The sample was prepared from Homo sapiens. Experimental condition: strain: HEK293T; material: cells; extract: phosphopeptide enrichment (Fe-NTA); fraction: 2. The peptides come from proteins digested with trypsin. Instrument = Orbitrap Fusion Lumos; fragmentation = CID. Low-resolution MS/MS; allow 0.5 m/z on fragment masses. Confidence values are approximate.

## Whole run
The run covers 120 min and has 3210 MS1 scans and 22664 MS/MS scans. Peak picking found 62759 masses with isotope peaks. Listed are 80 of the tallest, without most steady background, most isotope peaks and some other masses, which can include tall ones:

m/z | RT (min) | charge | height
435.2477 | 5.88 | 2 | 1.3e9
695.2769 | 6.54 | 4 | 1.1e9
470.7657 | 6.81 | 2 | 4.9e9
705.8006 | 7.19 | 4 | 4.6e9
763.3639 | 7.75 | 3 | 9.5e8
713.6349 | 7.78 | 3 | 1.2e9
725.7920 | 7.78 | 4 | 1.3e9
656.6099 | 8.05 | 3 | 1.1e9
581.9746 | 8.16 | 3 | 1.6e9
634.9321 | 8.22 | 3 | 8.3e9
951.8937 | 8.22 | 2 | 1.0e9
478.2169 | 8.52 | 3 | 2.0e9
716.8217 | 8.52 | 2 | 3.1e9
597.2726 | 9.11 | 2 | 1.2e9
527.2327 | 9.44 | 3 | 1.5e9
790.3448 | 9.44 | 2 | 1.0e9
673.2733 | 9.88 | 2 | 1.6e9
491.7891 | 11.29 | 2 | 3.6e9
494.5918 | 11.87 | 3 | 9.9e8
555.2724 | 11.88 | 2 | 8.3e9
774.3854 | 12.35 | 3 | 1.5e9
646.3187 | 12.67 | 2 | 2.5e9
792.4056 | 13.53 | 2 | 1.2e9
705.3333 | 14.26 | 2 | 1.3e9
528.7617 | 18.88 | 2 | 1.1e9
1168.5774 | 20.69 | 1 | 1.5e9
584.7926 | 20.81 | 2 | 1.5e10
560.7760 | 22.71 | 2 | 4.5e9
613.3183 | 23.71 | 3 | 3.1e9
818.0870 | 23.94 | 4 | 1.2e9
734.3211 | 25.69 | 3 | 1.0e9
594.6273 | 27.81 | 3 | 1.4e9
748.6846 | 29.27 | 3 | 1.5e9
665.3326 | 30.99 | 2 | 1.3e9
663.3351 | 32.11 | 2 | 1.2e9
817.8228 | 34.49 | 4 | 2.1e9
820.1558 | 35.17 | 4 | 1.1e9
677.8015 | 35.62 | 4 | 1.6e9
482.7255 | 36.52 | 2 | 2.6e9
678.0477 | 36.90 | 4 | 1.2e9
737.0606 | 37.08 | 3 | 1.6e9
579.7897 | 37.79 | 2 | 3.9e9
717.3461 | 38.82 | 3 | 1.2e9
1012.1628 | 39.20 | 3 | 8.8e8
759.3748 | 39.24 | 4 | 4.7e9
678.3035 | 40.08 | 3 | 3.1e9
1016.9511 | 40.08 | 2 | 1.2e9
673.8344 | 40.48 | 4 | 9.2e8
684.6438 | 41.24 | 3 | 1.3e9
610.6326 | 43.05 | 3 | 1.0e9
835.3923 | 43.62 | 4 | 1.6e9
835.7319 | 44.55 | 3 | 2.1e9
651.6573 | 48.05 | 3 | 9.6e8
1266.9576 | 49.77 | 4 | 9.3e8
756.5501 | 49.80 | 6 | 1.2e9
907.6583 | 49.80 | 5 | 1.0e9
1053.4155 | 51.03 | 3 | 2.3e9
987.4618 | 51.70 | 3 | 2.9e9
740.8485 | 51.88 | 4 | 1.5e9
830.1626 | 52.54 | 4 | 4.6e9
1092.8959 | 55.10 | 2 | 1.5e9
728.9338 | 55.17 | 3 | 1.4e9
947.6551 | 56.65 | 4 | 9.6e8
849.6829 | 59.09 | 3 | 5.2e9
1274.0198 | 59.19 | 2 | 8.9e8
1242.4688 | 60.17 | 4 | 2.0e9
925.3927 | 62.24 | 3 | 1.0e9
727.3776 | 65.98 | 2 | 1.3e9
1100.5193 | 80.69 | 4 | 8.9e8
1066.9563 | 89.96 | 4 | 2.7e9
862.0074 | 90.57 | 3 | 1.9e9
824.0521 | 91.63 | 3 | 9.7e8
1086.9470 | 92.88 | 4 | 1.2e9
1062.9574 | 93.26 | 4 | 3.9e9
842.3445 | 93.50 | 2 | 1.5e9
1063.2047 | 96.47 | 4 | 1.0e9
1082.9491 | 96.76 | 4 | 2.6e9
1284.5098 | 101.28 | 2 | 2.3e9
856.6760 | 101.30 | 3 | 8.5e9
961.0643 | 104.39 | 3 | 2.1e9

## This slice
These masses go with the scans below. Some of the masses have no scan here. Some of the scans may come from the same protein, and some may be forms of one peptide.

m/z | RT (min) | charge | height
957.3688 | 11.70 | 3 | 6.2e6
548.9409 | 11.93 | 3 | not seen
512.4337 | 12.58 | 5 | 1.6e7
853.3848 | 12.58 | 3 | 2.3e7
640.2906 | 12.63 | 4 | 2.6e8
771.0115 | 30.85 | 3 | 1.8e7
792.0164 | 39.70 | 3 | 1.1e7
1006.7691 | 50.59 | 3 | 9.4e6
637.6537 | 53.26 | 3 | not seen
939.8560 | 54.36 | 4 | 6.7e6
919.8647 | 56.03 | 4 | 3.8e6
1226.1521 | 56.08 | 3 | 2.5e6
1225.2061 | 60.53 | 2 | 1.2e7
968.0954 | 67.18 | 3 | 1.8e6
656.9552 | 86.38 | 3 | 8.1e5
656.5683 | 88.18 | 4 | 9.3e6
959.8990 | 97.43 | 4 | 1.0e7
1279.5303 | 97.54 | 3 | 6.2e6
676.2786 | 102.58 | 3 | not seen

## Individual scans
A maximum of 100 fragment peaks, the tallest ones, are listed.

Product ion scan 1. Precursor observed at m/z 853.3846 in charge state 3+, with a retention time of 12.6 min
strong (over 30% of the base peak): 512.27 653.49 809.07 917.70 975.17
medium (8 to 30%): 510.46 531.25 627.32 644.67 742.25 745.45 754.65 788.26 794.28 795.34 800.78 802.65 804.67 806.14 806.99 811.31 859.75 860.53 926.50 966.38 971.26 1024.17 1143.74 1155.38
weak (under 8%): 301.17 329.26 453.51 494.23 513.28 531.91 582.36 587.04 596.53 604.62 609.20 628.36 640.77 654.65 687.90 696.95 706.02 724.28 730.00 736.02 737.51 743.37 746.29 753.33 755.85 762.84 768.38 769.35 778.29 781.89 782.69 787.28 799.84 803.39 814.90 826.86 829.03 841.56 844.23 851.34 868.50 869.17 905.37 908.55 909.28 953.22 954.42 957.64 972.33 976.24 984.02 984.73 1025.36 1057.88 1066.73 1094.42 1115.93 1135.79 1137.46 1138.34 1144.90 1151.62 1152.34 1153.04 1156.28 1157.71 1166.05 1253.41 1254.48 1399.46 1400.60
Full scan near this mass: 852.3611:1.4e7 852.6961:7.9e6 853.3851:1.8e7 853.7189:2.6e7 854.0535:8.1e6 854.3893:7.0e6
Possible peptides:
#1 [TMT6plex]-VPRPPEREDS[Phospho]DNDDDTHVR - 0.99
From: Insulin receptor substrate 4 (IRS4, O14654)
Peaks accounted for: {"301.17": "a1", "329.26": "b1", "512.27": "y4", "513.28": "y4 M+1", "531.25": "b7++", "582.36": "b3", "627.32": "y5 or y10++", "653.49": "b9++", "687.90": "b10-H3PO4++", "724.28": "y6-H2O", "742.25": "y6", "743.37": "y6 M+1", "745.45": "b11-H3PO4++", "778.29": "y13-H3PO4++", "794.28": "b11++", "802.65": "b12-H3PO4++", "859.75": "b13-H3PO4++", "905.37": "b6", "917.70": "b14-H3PO4++", "966.38": "b14++", "971.26": "y8", "972.33": "y8 M+1", "975.17": "b15-H3PO4++", "1024.17": "b15++", "1143.74": "b18-H3PO4++", "1155.38": "y10-H3PO4", "1156.28": "y10-H3PO4 M+1", "1253.41": "y10", "1254.48": "y10 M+1", "1399.46": "y12-H3PO4", "1400.60": "y12-H3PO4 M+1"}

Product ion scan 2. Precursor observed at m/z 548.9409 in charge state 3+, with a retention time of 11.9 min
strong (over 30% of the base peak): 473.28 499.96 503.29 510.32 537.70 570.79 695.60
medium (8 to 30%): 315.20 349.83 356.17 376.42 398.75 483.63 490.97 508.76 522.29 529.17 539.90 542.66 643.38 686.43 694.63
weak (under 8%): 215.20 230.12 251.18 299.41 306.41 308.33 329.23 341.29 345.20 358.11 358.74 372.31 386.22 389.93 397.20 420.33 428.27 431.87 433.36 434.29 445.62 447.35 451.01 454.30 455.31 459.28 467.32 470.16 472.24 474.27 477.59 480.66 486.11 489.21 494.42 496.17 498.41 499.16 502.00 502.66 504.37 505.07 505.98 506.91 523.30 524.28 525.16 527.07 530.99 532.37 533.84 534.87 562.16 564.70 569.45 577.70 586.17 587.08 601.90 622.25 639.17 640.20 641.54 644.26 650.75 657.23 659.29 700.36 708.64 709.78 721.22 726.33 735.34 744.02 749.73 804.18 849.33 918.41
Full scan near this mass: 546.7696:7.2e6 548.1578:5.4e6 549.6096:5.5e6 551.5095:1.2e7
Possible peptides:
#1 [TMT6plex]-RDNQFDS[Phospho]PK[TMT6plex] - 0.98
From: Insulin receptor substrate 4 (IRS4, O14654)
Peaks accounted for: {"376.42": "y1", "386.22": "b1", "473.28": "y2", "474.27": "y2 M+1", "503.29": "b6++", "537.70": "b7-H3PO4++", "640.20": "y3"}

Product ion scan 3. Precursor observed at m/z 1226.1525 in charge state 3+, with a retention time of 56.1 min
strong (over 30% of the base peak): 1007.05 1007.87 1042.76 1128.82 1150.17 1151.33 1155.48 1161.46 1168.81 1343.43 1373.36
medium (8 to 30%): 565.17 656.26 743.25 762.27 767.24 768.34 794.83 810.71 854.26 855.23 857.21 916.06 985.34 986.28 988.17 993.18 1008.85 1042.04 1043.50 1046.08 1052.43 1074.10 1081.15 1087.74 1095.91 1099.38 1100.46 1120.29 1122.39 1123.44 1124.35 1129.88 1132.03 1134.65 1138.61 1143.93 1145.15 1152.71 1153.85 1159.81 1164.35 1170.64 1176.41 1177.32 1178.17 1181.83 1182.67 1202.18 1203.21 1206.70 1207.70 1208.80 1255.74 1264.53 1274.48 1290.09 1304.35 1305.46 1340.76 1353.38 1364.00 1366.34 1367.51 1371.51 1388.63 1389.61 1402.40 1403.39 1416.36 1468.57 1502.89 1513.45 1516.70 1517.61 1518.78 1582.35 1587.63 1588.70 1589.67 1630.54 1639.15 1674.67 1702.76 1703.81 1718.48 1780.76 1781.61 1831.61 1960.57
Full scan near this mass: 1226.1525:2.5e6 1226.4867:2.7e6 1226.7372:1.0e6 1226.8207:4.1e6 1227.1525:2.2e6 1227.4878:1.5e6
Possible peptides:
#1 [TMT6plex]-TPDLSNQNSSDQANEEWET[Phospho]AS[Phospho]ESSDFNER - 0.60
#2 [TMT6plex]-TPDLSNQNSSDQANEEWET[Phospho]ASES[Phospho]SDFNER - 0.15
#3 [TMT6plex]-TPDLSNQNSSDQANEEWETAS[Phospho]ES[Phospho]SDFNER - 0.10
#4 [TMT6plex]-TPDLSNQNSSDQANEEWET[Phospho]ASESS[Phospho]DFNER - 0.05
From: Protein PRRC2C (PRRC2C, Q9Y520)
Peaks accounted for (best match): {"565.17": "y4", "656.26": "b4", "743.25": "b5", "767.24": "y6", "854.26": "y7", "855.23": "y7 M+1", "916.06": "b15++", "985.34": "b7", "986.28": "b7 M+1", "988.17": "y15++", "1095.91": "y18-H3PO4++", "1099.38": "b8", "1128.82": "b18-H2O++", "1145.15": "y18++", "1150.17": "y9", "1151.33": "y9 M+1", "1304.35": "y11-H3PO4", "1305.46": "y11-H3PO4 M+1", "1371.51": "b11-NH3", "1388.63": "b11", "1389.61": "b11 M+1", "1402.40": "y11", "1403.39": "y11 M+1", "1516.70": "b12", "1517.61": "b12 M+1", "1587.63": "b13", "1588.70": "b13 M+1", "1630.54": "b26++", "1702.76": "b28-H3PO4++"}

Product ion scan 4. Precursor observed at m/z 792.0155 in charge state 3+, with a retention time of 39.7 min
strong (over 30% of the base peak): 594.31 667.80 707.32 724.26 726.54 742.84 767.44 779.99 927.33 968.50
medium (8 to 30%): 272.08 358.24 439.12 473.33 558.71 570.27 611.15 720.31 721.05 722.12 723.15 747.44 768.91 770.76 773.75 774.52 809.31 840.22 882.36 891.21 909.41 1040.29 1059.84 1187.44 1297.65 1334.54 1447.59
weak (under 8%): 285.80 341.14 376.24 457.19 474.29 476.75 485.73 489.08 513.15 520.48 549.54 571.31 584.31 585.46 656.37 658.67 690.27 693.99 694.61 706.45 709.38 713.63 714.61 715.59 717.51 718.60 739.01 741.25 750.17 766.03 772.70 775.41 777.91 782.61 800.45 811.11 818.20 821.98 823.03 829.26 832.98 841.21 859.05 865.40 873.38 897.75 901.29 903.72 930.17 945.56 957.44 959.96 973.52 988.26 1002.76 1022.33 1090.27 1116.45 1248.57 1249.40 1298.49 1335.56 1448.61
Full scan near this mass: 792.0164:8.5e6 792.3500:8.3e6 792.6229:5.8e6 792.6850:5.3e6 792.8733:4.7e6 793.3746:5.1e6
Possible peptides:
#1 [TMT6plex]-QPEDDSSQAFISTQN[Deamidated]GS[Phospho]PR - 0.90
From: Membrane-associated guanylate kinase, WW and PDZ domain-containing protein 3 (MAGI3, Q5TCQ9)
Peaks accounted for: {"272.08": "y2", "341.14": "y3-H3PO4", "358.24": "b1", "439.12": "y3", "513.15": "y5-H3PO4", "558.71": "b8++", "584.31": "b3", "594.31": "y10++ or b9++", "611.15": "y5", "667.80": "b10++", "724.26": "b11++", "809.31": "b13-H2O++", "840.22": "y7", "841.21": "y7 M+1", "882.36": "b14++", "901.29": "b6", "927.33": "y8", "968.50": "b16++", "1022.33": "y9-H2O", "1040.29": "y9", "1116.45": "b8", "1187.44": "y10 or b9", "1334.54": "b10", "1335.56": "b10 M+1", "1447.59": "b11", "1448.61": "b11 M+1"}

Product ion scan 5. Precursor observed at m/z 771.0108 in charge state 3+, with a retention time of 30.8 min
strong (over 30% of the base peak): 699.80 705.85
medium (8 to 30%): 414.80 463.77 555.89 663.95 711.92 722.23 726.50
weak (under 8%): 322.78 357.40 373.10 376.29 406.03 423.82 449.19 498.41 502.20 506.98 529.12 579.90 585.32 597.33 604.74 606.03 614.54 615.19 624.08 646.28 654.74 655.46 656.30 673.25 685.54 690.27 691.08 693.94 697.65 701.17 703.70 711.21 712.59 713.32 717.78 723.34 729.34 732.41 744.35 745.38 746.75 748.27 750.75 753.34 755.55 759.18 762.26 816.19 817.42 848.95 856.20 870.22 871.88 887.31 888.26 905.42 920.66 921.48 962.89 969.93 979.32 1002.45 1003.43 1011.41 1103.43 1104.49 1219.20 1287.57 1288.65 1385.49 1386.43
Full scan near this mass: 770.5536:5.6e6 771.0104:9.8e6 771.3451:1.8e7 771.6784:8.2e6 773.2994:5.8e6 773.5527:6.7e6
Possible peptides:
#1 [TMT6plex]-K[TMT6plex]GS[Phospho]DS[Phospho]DTDASNLETPR - 0.99
From: Transcription factor Sp9 (SP9, P0CG40)
Peaks accounted for: {"357.40": "b3-H3PO4++", "373.10": "y3", "414.80": "b4-H3PO4++", "463.77": "b4++", "498.41": "b5-H3PO4++", "502.20": "y4", "555.89": "b6-H3PO4++", "597.33": "y5-H2O", "604.74": "b6++", "615.19": "y5", "663.95": "b8-H3PO4++", "699.80": "b9-H3PO4++", "748.27": "b9++", "816.19": "y7", "887.31": "y8", "888.26": "y8 M+1", "905.42": "b12++", "969.93": "b13++", "1002.45": "y9", "1003.43": "y9 M+1", "1103.43": "y10", "1104.49": "y10 M+1"}

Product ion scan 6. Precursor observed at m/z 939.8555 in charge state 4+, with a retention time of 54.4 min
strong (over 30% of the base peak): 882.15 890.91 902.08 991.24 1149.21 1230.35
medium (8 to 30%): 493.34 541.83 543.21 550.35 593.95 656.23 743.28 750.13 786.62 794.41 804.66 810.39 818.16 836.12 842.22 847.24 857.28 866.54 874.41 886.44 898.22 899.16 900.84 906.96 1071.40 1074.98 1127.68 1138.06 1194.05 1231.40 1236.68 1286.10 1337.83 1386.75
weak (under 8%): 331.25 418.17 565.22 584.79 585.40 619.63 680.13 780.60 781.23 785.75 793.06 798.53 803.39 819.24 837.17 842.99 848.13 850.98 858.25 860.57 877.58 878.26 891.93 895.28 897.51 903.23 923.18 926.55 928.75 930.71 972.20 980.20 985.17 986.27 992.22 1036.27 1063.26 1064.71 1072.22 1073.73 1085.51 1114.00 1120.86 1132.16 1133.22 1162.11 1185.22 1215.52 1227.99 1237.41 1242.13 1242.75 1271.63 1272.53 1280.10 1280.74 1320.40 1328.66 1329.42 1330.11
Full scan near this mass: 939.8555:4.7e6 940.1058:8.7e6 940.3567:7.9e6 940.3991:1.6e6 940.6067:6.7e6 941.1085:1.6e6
Possible peptides:
#1 [TMT6plex]-TPDLSNQNSSDQANEEWET[Phospho]AS[Phospho]ESS[Phospho]DFNER - 0.60
#2 [TMT6plex]-TPDLSNQNSSDQANEEWET[Phospho]AS[Phospho]ES[Phospho]SDFNER - 0.10
#3 [TMT6plex]-TPDLSNQNSS[Phospho]DQANEEWETAS[Phospho]ESS[Phospho]DFNER - 0.05
#4 [TMT6plex]-TPDLSNQNSSDQANEEWET[Phospho]ASES[Phospho]S[Phospho]DFNER - 0.05
#5 another sequence or form - 0.20
From: Protein PRRC2C (PRRC2C, Q9Y520)
Peaks accounted for (best match): {"331.25": "b1", "418.17": "y3", "493.34": "b7++", "543.21": "b3", "550.35": "b8++", "565.22": "y4", "656.23": "b4", "680.13": "y5", "743.28": "b5", "794.41": "b13++", "847.24": "y6", "848.13": "y6 M+1", "857.28": "b6", "858.25": "b6 M+1", "906.96": "b15-H2O++", "1036.27": "y16-H3PO4++", "1063.26": "y8", "1120.86": "y17++", "1138.06": "b18++", "1230.35": "y9", "1231.40": "y9 M+1", "1286.10": "y20++", "1329.42": "y21++", "1386.75": "y22++"}

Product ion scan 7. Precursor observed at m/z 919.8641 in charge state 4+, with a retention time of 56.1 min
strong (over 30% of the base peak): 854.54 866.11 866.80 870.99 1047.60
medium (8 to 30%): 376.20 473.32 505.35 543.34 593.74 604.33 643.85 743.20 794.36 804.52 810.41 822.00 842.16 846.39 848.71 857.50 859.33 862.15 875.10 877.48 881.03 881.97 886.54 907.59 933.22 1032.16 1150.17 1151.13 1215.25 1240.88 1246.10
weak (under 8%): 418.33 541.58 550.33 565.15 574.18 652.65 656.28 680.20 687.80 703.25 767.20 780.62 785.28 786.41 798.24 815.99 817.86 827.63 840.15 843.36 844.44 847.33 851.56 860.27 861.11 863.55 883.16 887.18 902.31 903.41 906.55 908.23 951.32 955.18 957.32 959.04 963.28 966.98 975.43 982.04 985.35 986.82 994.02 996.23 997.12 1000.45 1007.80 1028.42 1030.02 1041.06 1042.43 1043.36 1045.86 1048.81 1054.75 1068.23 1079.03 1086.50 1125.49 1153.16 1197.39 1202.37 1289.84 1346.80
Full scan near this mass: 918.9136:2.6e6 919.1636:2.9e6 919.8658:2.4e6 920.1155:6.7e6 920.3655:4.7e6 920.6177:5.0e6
Possible peptides:
#1 [TMT6plex]-TPDLSNQNSSDQANEEWET[Phospho]AS[Phospho]ESSDFNER - 0.50
#2 [TMT6plex]-TPDLSNQNSSDQANEEWETASES[Phospho]S[Phospho]DFNER - 0.15
#3 [TMT6plex]-TPDLSNQNSSDQANEEWETAS[Phospho]ESS[Phospho]DFNER - 0.10
#4 [TMT6plex]-TPDLSNQNSSDQANEEWETAS[Phospho]ES[Phospho]SDFNER - 0.05
#5 another sequence or form - 0.20
From: Protein PRRC2C (PRRC2C, Q9Y520)
Peaks accounted for (best match): {"418.33": "y3", "543.34": "b3", "565.15": "y4", "656.28": "b4", "680.20": "y5", "767.20": "y6", "810.41": "y13-H3PO4++", "854.54": "y7", "857.50": "b6", "859.33": "y13++", "875.10": "y14-H3PO4++", "1032.16": "y17-H3PO4++", "1150.17": "y9", "1202.37": "y19++", "1215.25": "b20-H3PO4++", "1246.10": "y20++"}

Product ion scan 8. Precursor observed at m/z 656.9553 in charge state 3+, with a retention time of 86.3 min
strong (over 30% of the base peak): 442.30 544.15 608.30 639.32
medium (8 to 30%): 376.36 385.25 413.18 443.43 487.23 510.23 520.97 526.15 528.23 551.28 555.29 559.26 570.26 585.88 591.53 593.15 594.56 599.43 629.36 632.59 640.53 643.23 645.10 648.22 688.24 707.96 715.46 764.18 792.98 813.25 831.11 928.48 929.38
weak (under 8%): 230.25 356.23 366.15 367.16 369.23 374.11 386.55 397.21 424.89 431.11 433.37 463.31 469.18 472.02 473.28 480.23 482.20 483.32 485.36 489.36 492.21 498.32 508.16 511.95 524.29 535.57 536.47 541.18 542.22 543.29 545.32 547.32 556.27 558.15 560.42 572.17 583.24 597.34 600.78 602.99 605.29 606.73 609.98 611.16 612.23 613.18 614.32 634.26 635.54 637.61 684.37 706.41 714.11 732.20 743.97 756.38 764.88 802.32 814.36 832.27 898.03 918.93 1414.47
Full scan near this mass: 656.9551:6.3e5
Possible peptides:
#1 [TMT6plex]-TS[Phospho]FSVGS[Phospho]DDELGPIR - 0.75
#2 [TMT6plex]-T[Phospho]SFSVGS[Phospho]DDELGPIR - 0.10
#3 another sequence or form - 0.15
From: Rho GTPase-activating protein 35 (ARHGAP35, Q9NRY4)
Peaks accounted for (best match): {"385.25": "y3", "442.30": "y4", "443.43": "y4 M+1", "480.23": "b2-H2O", "492.21": "y9-H3PO4++", "498.32": "b2", "520.97": "y10-H3PO4++", "528.23": "b7++", "541.18": "y9++", "547.32": "b3-H3PO4", "555.29": "y5", "556.27": "y5 M+1", "585.88": "b8++", "594.56": "b9-H3PO4++", "643.23": "b9++", "645.10": "b3", "684.37": "y6", "707.96": "b10++", "715.46": "b11-H3PO4++", "732.20": "b4", "743.97": "b12-H3PO4++", "764.18": "b11++", "792.98": "b12++", "813.25": "b5-H2O", "814.36": "b5-H2O M+1", "831.11": "b5", "832.27": "b5 M+1", "1414.47": "b10"}

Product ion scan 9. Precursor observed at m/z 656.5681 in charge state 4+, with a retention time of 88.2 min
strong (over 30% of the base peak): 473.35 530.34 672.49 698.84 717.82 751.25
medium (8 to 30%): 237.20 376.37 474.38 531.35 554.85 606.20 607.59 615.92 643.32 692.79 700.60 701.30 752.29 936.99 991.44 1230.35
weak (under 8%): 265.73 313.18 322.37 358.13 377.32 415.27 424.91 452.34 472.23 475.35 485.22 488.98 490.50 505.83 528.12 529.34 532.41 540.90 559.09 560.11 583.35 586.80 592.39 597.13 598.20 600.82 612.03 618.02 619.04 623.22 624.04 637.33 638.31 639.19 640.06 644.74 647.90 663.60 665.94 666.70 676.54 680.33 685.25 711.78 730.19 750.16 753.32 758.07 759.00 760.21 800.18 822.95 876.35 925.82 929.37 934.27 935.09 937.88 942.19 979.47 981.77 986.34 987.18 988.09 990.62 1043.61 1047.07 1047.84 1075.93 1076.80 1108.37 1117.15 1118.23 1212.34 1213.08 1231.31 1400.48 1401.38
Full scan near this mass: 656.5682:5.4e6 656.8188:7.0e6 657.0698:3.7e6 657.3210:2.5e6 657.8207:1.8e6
Possible peptides:
#1 [TMT6plex]-VSS[Phospho]PAPMEGGEEEEELLGPK[TMT6plex] - 0.70
#2 [TMT6plex]-VS[Phospho]SPAPMEGGEEEEELLGPK[TMT6plex] - 0.30
From: AT-rich interactive domain-containing protein 1A (ARID1A, O14497)
Peaks accounted for (best match): {"237.20": "y2++", "265.73": "y3++", "376.37": "y1", "377.32": "y1 M+1", "473.35": "y2", "474.38": "y2 M+1", "485.22": "b3-H3PO4", "530.34": "y3", "531.35": "y3 M+1", "554.85": "b8++", "583.35": "b3", "643.32": "y4", "680.33": "b4", "692.79": "y10-H2O++ or y10-NH3++", "701.30": "y10++", "751.25": "b5", "752.29": "b5 M+1", "822.95": "y13++", "936.99": "y15++"}

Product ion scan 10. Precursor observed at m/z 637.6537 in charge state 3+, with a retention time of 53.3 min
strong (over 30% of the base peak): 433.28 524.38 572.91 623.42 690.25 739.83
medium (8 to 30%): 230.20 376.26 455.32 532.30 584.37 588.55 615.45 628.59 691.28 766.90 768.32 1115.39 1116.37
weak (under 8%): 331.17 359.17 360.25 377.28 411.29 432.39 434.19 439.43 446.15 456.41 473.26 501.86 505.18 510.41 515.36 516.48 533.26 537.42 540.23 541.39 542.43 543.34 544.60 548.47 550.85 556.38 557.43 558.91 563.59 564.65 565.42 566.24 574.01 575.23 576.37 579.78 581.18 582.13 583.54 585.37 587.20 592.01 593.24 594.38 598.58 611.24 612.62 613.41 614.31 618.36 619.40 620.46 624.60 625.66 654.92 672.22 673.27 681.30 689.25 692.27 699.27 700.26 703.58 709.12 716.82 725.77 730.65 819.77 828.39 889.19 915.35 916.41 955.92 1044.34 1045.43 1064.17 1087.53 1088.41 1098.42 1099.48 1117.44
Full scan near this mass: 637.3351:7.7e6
Possible peptides:
#1 [TMT6plex]-AGLAS[Phospho]PEEEDAVGK[TMT6plex] - 0.85
#2 another sequence or form - 0.15
From: Protein timeless homolog (TIMELESS, Q9UNS1)
Peaks accounted for: {"376.26": "y1", "377.28": "y1 M+1", "433.28": "y2", "434.19": "y2 M+1", "515.36": "y3-NH3", "532.30": "y3", "533.26": "y3 M+1", "588.55": "b9-H2O++", "654.92": "b10++", "690.25": "b11++", "739.83": "b12++", "768.32": "b13++ or y12-H2O++"}

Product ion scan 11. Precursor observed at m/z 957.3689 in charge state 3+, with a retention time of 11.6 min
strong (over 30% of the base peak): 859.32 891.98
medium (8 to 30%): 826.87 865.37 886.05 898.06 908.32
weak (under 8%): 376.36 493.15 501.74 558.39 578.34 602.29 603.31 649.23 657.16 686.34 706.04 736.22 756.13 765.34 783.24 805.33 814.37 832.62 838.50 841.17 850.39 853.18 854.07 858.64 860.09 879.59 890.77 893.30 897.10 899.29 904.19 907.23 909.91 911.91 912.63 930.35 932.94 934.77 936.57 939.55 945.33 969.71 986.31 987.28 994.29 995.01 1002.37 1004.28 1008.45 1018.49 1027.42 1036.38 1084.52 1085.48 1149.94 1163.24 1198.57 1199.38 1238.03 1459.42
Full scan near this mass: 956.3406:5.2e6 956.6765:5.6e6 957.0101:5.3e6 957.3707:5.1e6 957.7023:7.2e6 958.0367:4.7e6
Possible peptides:
#1 [TMT6plex]-QRGS[Phospho]ET[Phospho]DT[Phospho]DS[Phospho]EIHESASDK[TMT6plex] - 0.90
From: Protein PRRC2C (PRRC2C, Q9Y520)
Peaks accounted for: {"376.36": "y1", "501.74": "y7++", "736.22": "y5", "865.37": "y6", "886.05": "b12-H3PO4++"}

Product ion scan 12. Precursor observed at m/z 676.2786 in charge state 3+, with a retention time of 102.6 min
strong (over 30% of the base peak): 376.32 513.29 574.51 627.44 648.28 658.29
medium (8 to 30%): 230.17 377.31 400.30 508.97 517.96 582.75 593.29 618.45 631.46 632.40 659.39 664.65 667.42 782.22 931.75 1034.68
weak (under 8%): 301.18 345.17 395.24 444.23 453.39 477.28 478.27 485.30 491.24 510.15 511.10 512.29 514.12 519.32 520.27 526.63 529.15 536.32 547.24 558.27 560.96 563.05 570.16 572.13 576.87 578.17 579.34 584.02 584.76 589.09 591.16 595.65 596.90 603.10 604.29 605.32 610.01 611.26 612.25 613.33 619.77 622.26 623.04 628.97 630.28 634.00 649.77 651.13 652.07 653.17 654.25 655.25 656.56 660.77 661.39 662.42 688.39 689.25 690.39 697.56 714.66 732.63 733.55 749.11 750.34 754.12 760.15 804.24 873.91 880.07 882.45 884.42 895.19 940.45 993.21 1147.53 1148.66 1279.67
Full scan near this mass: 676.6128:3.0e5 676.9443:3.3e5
Possible peptides:
#1 [TMT6plex]-TNLMDTELMDADS[Phospho]DF - 0.90
From: Protein smoothened (SMO, Q99835)
Peaks accounted for: {"508.97": "b7-H2O++", "517.96": "b7++", "558.27": "b3", "563.05": "y4", "574.51": "b8++", "634.00": "y5", "651.13": "y6-H3PO4", "689.25": "b4", "690.39": "b4 M+1", "749.11": "y6", "782.22": "y7-H3PO4", "804.24": "b5", "880.07": "y7", "931.75": "b14++", "993.21": "y8", "1034.68": "b7", "1147.53": "b8", "1148.66": "b8 M+1"}

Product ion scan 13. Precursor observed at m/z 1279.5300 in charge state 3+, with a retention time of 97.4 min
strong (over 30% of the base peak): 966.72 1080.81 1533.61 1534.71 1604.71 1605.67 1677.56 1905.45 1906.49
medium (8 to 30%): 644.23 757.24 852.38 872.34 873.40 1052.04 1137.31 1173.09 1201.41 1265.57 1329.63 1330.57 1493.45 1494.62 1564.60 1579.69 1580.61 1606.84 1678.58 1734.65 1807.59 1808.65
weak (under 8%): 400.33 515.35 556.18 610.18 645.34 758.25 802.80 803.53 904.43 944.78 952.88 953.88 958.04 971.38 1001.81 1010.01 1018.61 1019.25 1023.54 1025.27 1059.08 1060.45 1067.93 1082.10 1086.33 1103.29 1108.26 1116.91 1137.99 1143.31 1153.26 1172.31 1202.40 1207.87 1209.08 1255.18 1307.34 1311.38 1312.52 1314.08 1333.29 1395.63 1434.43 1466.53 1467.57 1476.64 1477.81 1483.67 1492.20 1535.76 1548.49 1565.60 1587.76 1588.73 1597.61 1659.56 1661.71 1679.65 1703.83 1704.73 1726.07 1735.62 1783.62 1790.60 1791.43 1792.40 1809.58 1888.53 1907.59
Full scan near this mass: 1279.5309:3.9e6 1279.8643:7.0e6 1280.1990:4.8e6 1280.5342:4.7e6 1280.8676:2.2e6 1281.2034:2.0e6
Possible peptides:
#1 [TMT6plex]-AAQQDS[Phospho]DS[Phospho]DGEALGGNPMVAGFQDDVDLEDQPR - 0.99
From: Rab-like protein 6 (RABL6, Q3YEC7)
Peaks accounted for: {"400.33": "y3", "515.35": "y4", "644.23": "y5", "645.34": "y5 M+1", "757.24": "y6", "758.25": "y6 M+1", "852.38": "y15++", "872.34": "y7", "873.40": "y7 M+1", "904.43": "b16-H3PO4++", "952.88": "b17-H3PO4++", "966.72": "y17++", "971.38": "y8", "1001.81": "b17++", "1023.54": "y18++", "1025.27": "b7", "1052.04": "y19++", "1080.81": "y20++", "1086.33": "y9", "1116.91": "b19++", "1137.31": "y21++", "1201.41": "y10", "1202.40": "y10 M+1", "1265.57": "y24++", "1307.34": "b9", "1329.63": "y11", "1330.57": "y11 M+1", "1466.53": "b12-H3PO4", "1476.64": "y12", "1477.81": "y12 M+1", "1493.45": "b11", "1494.62": "b11 M+1", "1533.61": "y13", "1534.71": "y13 M+1", "1564.60": "b12", "1565.60": "b12 M+1", "1579.69": "b13-H3PO4", "1580.61": "b13-H3PO4 M+1", "1604.71": "y14", "1659.56": "b13-H2O", "1661.71": "b29++", "1677.56": "b13", "1678.58": "b13 M+1", "1703.83": "y15", "1734.65": "b14", "1735.62": "b14 M+1", "1807.59": "b16-H3PO4", "1808.65": "b16-H3PO4 M+1", "1905.45": "b16", "1906.49": "b16 M+1"}

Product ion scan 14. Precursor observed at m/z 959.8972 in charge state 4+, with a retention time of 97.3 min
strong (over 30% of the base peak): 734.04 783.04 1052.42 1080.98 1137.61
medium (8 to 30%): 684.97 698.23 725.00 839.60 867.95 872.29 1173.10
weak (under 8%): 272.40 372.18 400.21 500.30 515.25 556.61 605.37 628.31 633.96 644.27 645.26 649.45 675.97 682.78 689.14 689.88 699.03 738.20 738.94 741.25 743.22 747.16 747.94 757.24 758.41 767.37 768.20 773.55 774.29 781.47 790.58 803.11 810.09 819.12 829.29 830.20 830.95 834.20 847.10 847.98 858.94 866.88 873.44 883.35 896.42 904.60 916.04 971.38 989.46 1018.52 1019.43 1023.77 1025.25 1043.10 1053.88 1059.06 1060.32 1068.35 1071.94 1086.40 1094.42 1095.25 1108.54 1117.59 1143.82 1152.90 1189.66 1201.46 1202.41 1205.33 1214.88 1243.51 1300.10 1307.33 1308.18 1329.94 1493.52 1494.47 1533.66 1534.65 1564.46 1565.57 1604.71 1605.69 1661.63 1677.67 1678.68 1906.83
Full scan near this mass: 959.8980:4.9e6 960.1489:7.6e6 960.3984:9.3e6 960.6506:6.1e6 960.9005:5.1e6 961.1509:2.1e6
The same neutral mass as scan 13, at another charge and at about the same time. Shared peaks include scan 13's y4, y5, y6, y7, y10, y18++, y19++ and y20++.
Possible peptides:
#1 [TMT6plex]-AAQQDS[Phospho]DS[Phospho]DGEALGGNPMVAGFQDDVDLEDQPR - 0.99
From: Rab-like protein 6 (RABL6, Q3YEC7)
Peaks accounted for: {"400.21": "y3", "500.30": "b3", "515.25": "y4", "628.31": "b4", "644.27": "y5", "645.26": "y5 M+1", "698.23": "b11-H3PO4++", "734.04": "b12-H3PO4++", "738.94": "y12++", "743.22": "b5", "757.24": "y6", "758.41": "y6 M+1", "767.37": "y13++", "783.04": "b12++", "803.11": "y14++", "839.60": "b13++", "867.95": "b14++", "872.29": "y7", "873.44": "y7 M+1", "904.60": "b16-H3PO4++", "1023.77": "y18++", "1043.10": "y19-H2O++", "1052.42": "y19++", "1080.98": "y20++", "1201.46": "y10", "1202.41": "y10 M+1", "1307.33": "b9", "1308.18": "b9 M+1", "1493.52": "b11", "1494.47": "b11 M+1", "1564.46": "b12", "1565.57": "b12 M+1"}

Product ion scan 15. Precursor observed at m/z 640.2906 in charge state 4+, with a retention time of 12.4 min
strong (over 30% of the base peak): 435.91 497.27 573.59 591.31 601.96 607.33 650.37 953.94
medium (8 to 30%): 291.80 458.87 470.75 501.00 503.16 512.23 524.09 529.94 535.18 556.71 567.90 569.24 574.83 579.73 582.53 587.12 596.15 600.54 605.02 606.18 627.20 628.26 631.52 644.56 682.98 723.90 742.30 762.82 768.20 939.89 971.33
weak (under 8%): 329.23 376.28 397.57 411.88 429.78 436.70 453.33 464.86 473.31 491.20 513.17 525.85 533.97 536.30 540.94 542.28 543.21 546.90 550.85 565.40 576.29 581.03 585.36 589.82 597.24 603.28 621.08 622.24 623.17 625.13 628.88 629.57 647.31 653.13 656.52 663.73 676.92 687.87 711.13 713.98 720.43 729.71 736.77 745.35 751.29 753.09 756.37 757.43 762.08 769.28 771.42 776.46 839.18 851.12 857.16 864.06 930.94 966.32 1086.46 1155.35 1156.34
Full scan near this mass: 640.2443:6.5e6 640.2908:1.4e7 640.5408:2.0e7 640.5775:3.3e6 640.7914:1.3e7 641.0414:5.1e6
The same neutral mass as scan 1, at another charge and at about the same time. Shared peaks include scan 1's b1, b3, y4, y6 and y8.
Possible peptides:
#1 [TMT6plex]-VPRPPEREDS[Phospho]DNDDDTHVR - 0.99
From: Insulin receptor substrate 4 (IRS4, O14654)
Peaks accounted for: {"291.80": "b3++", "329.23": "b1", "435.91": "b9+++", "497.27": "b11-H3PO4+++", "512.23": "y4", "513.17": "y4 M+1", "573.59": "b13-H3PO4+++", "582.53": "b3", "596.15": "b8++", "627.20": "y5 or y10++", "644.56": "b9-H2O++ or b14+++", "650.37": "b15-H3PO4+++", "687.87": "b10-H3PO4++", "742.30": "y6", "745.35": "b11-H3PO4++", "776.46": "b5", "971.33": "y8", "1086.46": "y9"}

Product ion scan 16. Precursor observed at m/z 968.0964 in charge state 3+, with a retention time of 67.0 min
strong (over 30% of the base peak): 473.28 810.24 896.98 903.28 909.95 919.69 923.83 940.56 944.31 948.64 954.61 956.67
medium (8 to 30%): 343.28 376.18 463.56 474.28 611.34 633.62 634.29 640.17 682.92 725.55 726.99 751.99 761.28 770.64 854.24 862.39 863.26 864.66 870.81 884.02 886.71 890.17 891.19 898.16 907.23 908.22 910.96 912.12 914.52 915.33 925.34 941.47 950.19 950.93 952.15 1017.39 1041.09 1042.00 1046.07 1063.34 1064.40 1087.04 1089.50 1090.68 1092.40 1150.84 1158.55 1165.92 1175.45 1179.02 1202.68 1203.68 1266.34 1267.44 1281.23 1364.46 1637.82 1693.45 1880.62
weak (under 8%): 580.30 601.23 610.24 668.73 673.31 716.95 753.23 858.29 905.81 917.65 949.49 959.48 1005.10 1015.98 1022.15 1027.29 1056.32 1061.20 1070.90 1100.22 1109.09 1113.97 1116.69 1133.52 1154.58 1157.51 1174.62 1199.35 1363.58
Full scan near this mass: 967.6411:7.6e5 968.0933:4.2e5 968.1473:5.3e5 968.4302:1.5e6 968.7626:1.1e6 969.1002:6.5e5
Possible peptides:
#1 [TMT6plex]-LPAS[Phospho]PSGSEDLSSVSS[Phospho]SPTSS[Phospho]PK[TMT6plex] - 0.30
#2 [TMT6plex]-LPAS[Phospho]PSGSEDLSSVSSS[Phospho]PTSS[Phospho]PK[TMT6plex] - 0.25
#3 [TMT6plex]-LPAS[Phospho]PSGSEDLSSVS[Phospho]SSPTSS[Phospho]PK[TMT6plex] - 0.20
#4 [TMT6plex]-LPASPSGS[Phospho]EDLSSVSSS[Phospho]PTSS[Phospho]PK[TMT6plex] - 0.05
#5 another sequence or form - 0.20
From: KAT8 regulatory NSL complex subunit 3 (KANSL3, Q9P2N6), if the peptide is right
Peaks accounted for (best match): {"343.28": "b1", "376.18": "y1", "473.28": "y2", "474.28": "y2 M+1", "580.30": "b4-H3PO4", "633.62": "b11-H3PO4++ or y9++", "640.17": "y3", "673.31": "b11-H2O++", "716.95": "b12-H2O++", "726.99": "y11++", "770.64": "y12++", "862.39": "b6 or b15++", "896.98": "b16-H3PO4++", "914.52": "y7-H3PO4", "919.69": "b7", "925.34": "y6", "940.56": "b17-H3PO4++", "948.64": "y15++", "1064.40": "y18++", "1266.34": "y9", "1267.44": "y10-H3PO4", "1363.58": "b11"}

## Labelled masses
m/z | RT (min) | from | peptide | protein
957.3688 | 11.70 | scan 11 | [TMT6plex]-QRGS[Phospho]ET[Phospho]DT[Phospho]DS[Phospho]EIHESASDK[TMT6plex] | PRRC2C
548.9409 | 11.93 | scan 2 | [TMT6plex]-RDNQFDS[Phospho]PK[TMT6plex] | IRS4
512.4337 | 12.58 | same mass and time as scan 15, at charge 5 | [TMT6plex]-VPRPPEREDS[Phospho]DNDDDTHVR | IRS4
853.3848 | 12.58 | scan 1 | [TMT6plex]-VPRPPEREDS[Phospho]DNDDDTHVR | IRS4
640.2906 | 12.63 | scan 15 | [TMT6plex]-VPRPPEREDS[Phospho]DNDDDTHVR | IRS4
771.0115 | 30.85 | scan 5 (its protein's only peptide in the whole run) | [TMT6plex]-K[TMT6plex]GS[Phospho]DS[Phospho]DTDASNLETPR | SP9 (rests on one peptide)
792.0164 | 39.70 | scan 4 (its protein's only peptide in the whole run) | [TMT6plex]-QPEDDSSQAFISTQN[Deamidated]GS[Phospho]PR | MAGI3 (rests on one peptide)
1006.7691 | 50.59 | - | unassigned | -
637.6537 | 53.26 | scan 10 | [TMT6plex]-AGLAS[Phospho]PEEEDAVGK[TMT6plex] | TIMELESS
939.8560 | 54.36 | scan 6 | [TMT6plex]-TPDLSNQNSSDQANEEWET[Phospho]AS[Phospho]ESS[Phospho]DFNER (site uncertain) | PRRC2C
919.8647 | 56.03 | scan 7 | [TMT6plex]-TPDLSNQNSSDQANEEWET[Phospho]AS[Phospho]ESSDFNER (site uncertain) | PRRC2C
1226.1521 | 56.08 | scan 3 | [TMT6plex]-TPDLSNQNSSDQANEEWET[Phospho]AS[Phospho]ESSDFNER (site uncertain) | PRRC2C
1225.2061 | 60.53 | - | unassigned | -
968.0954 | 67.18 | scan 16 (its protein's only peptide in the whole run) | [TMT6plex]-LPAS[Phospho]PSGSEDLSSVSS[Phospho]SPTSS[Phospho]PK[TMT6plex] (only a guess) | KANSL3, if the peptide is right (rests on one peptide)
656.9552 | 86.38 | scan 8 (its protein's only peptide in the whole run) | [TMT6plex]-TS[Phospho]FSVGS[Phospho]DDELGPIR (site uncertain) | ARHGAP35 (rests on one peptide)
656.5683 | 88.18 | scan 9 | [TMT6plex]-VSS[Phospho]PAPMEGGEEEEELLGPK[TMT6plex] (site uncertain) | ARID1A
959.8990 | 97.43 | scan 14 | [TMT6plex]-AAQQDS[Phospho]DS[Phospho]DGEALGGNPMVAGFQDDVDLEDQPR | RABL6
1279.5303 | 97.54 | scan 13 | [TMT6plex]-AAQQDS[Phospho]DS[Phospho]DGEALGGNPMVAGFQDDVDLEDQPR | RABL6
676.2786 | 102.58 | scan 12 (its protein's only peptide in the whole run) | [TMT6plex]-TNLMDTELMDADS[Phospho]DF | SMO (rests on one peptide)

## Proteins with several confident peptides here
- Scans 1, 2 and 15: 2 peptides of Insulin receptor substrate 4 (IRS4, O14654). These scans cover residues 1222-1240 and 1246-1254 of its 1257 residues.
- Scans 3, 6, 7 and 11: 2 peptides of Protein PRRC2C (PRRC2C, Q9Y520). These scans cover residues 1260-1278 and 1480-1508 of its 2896 residues.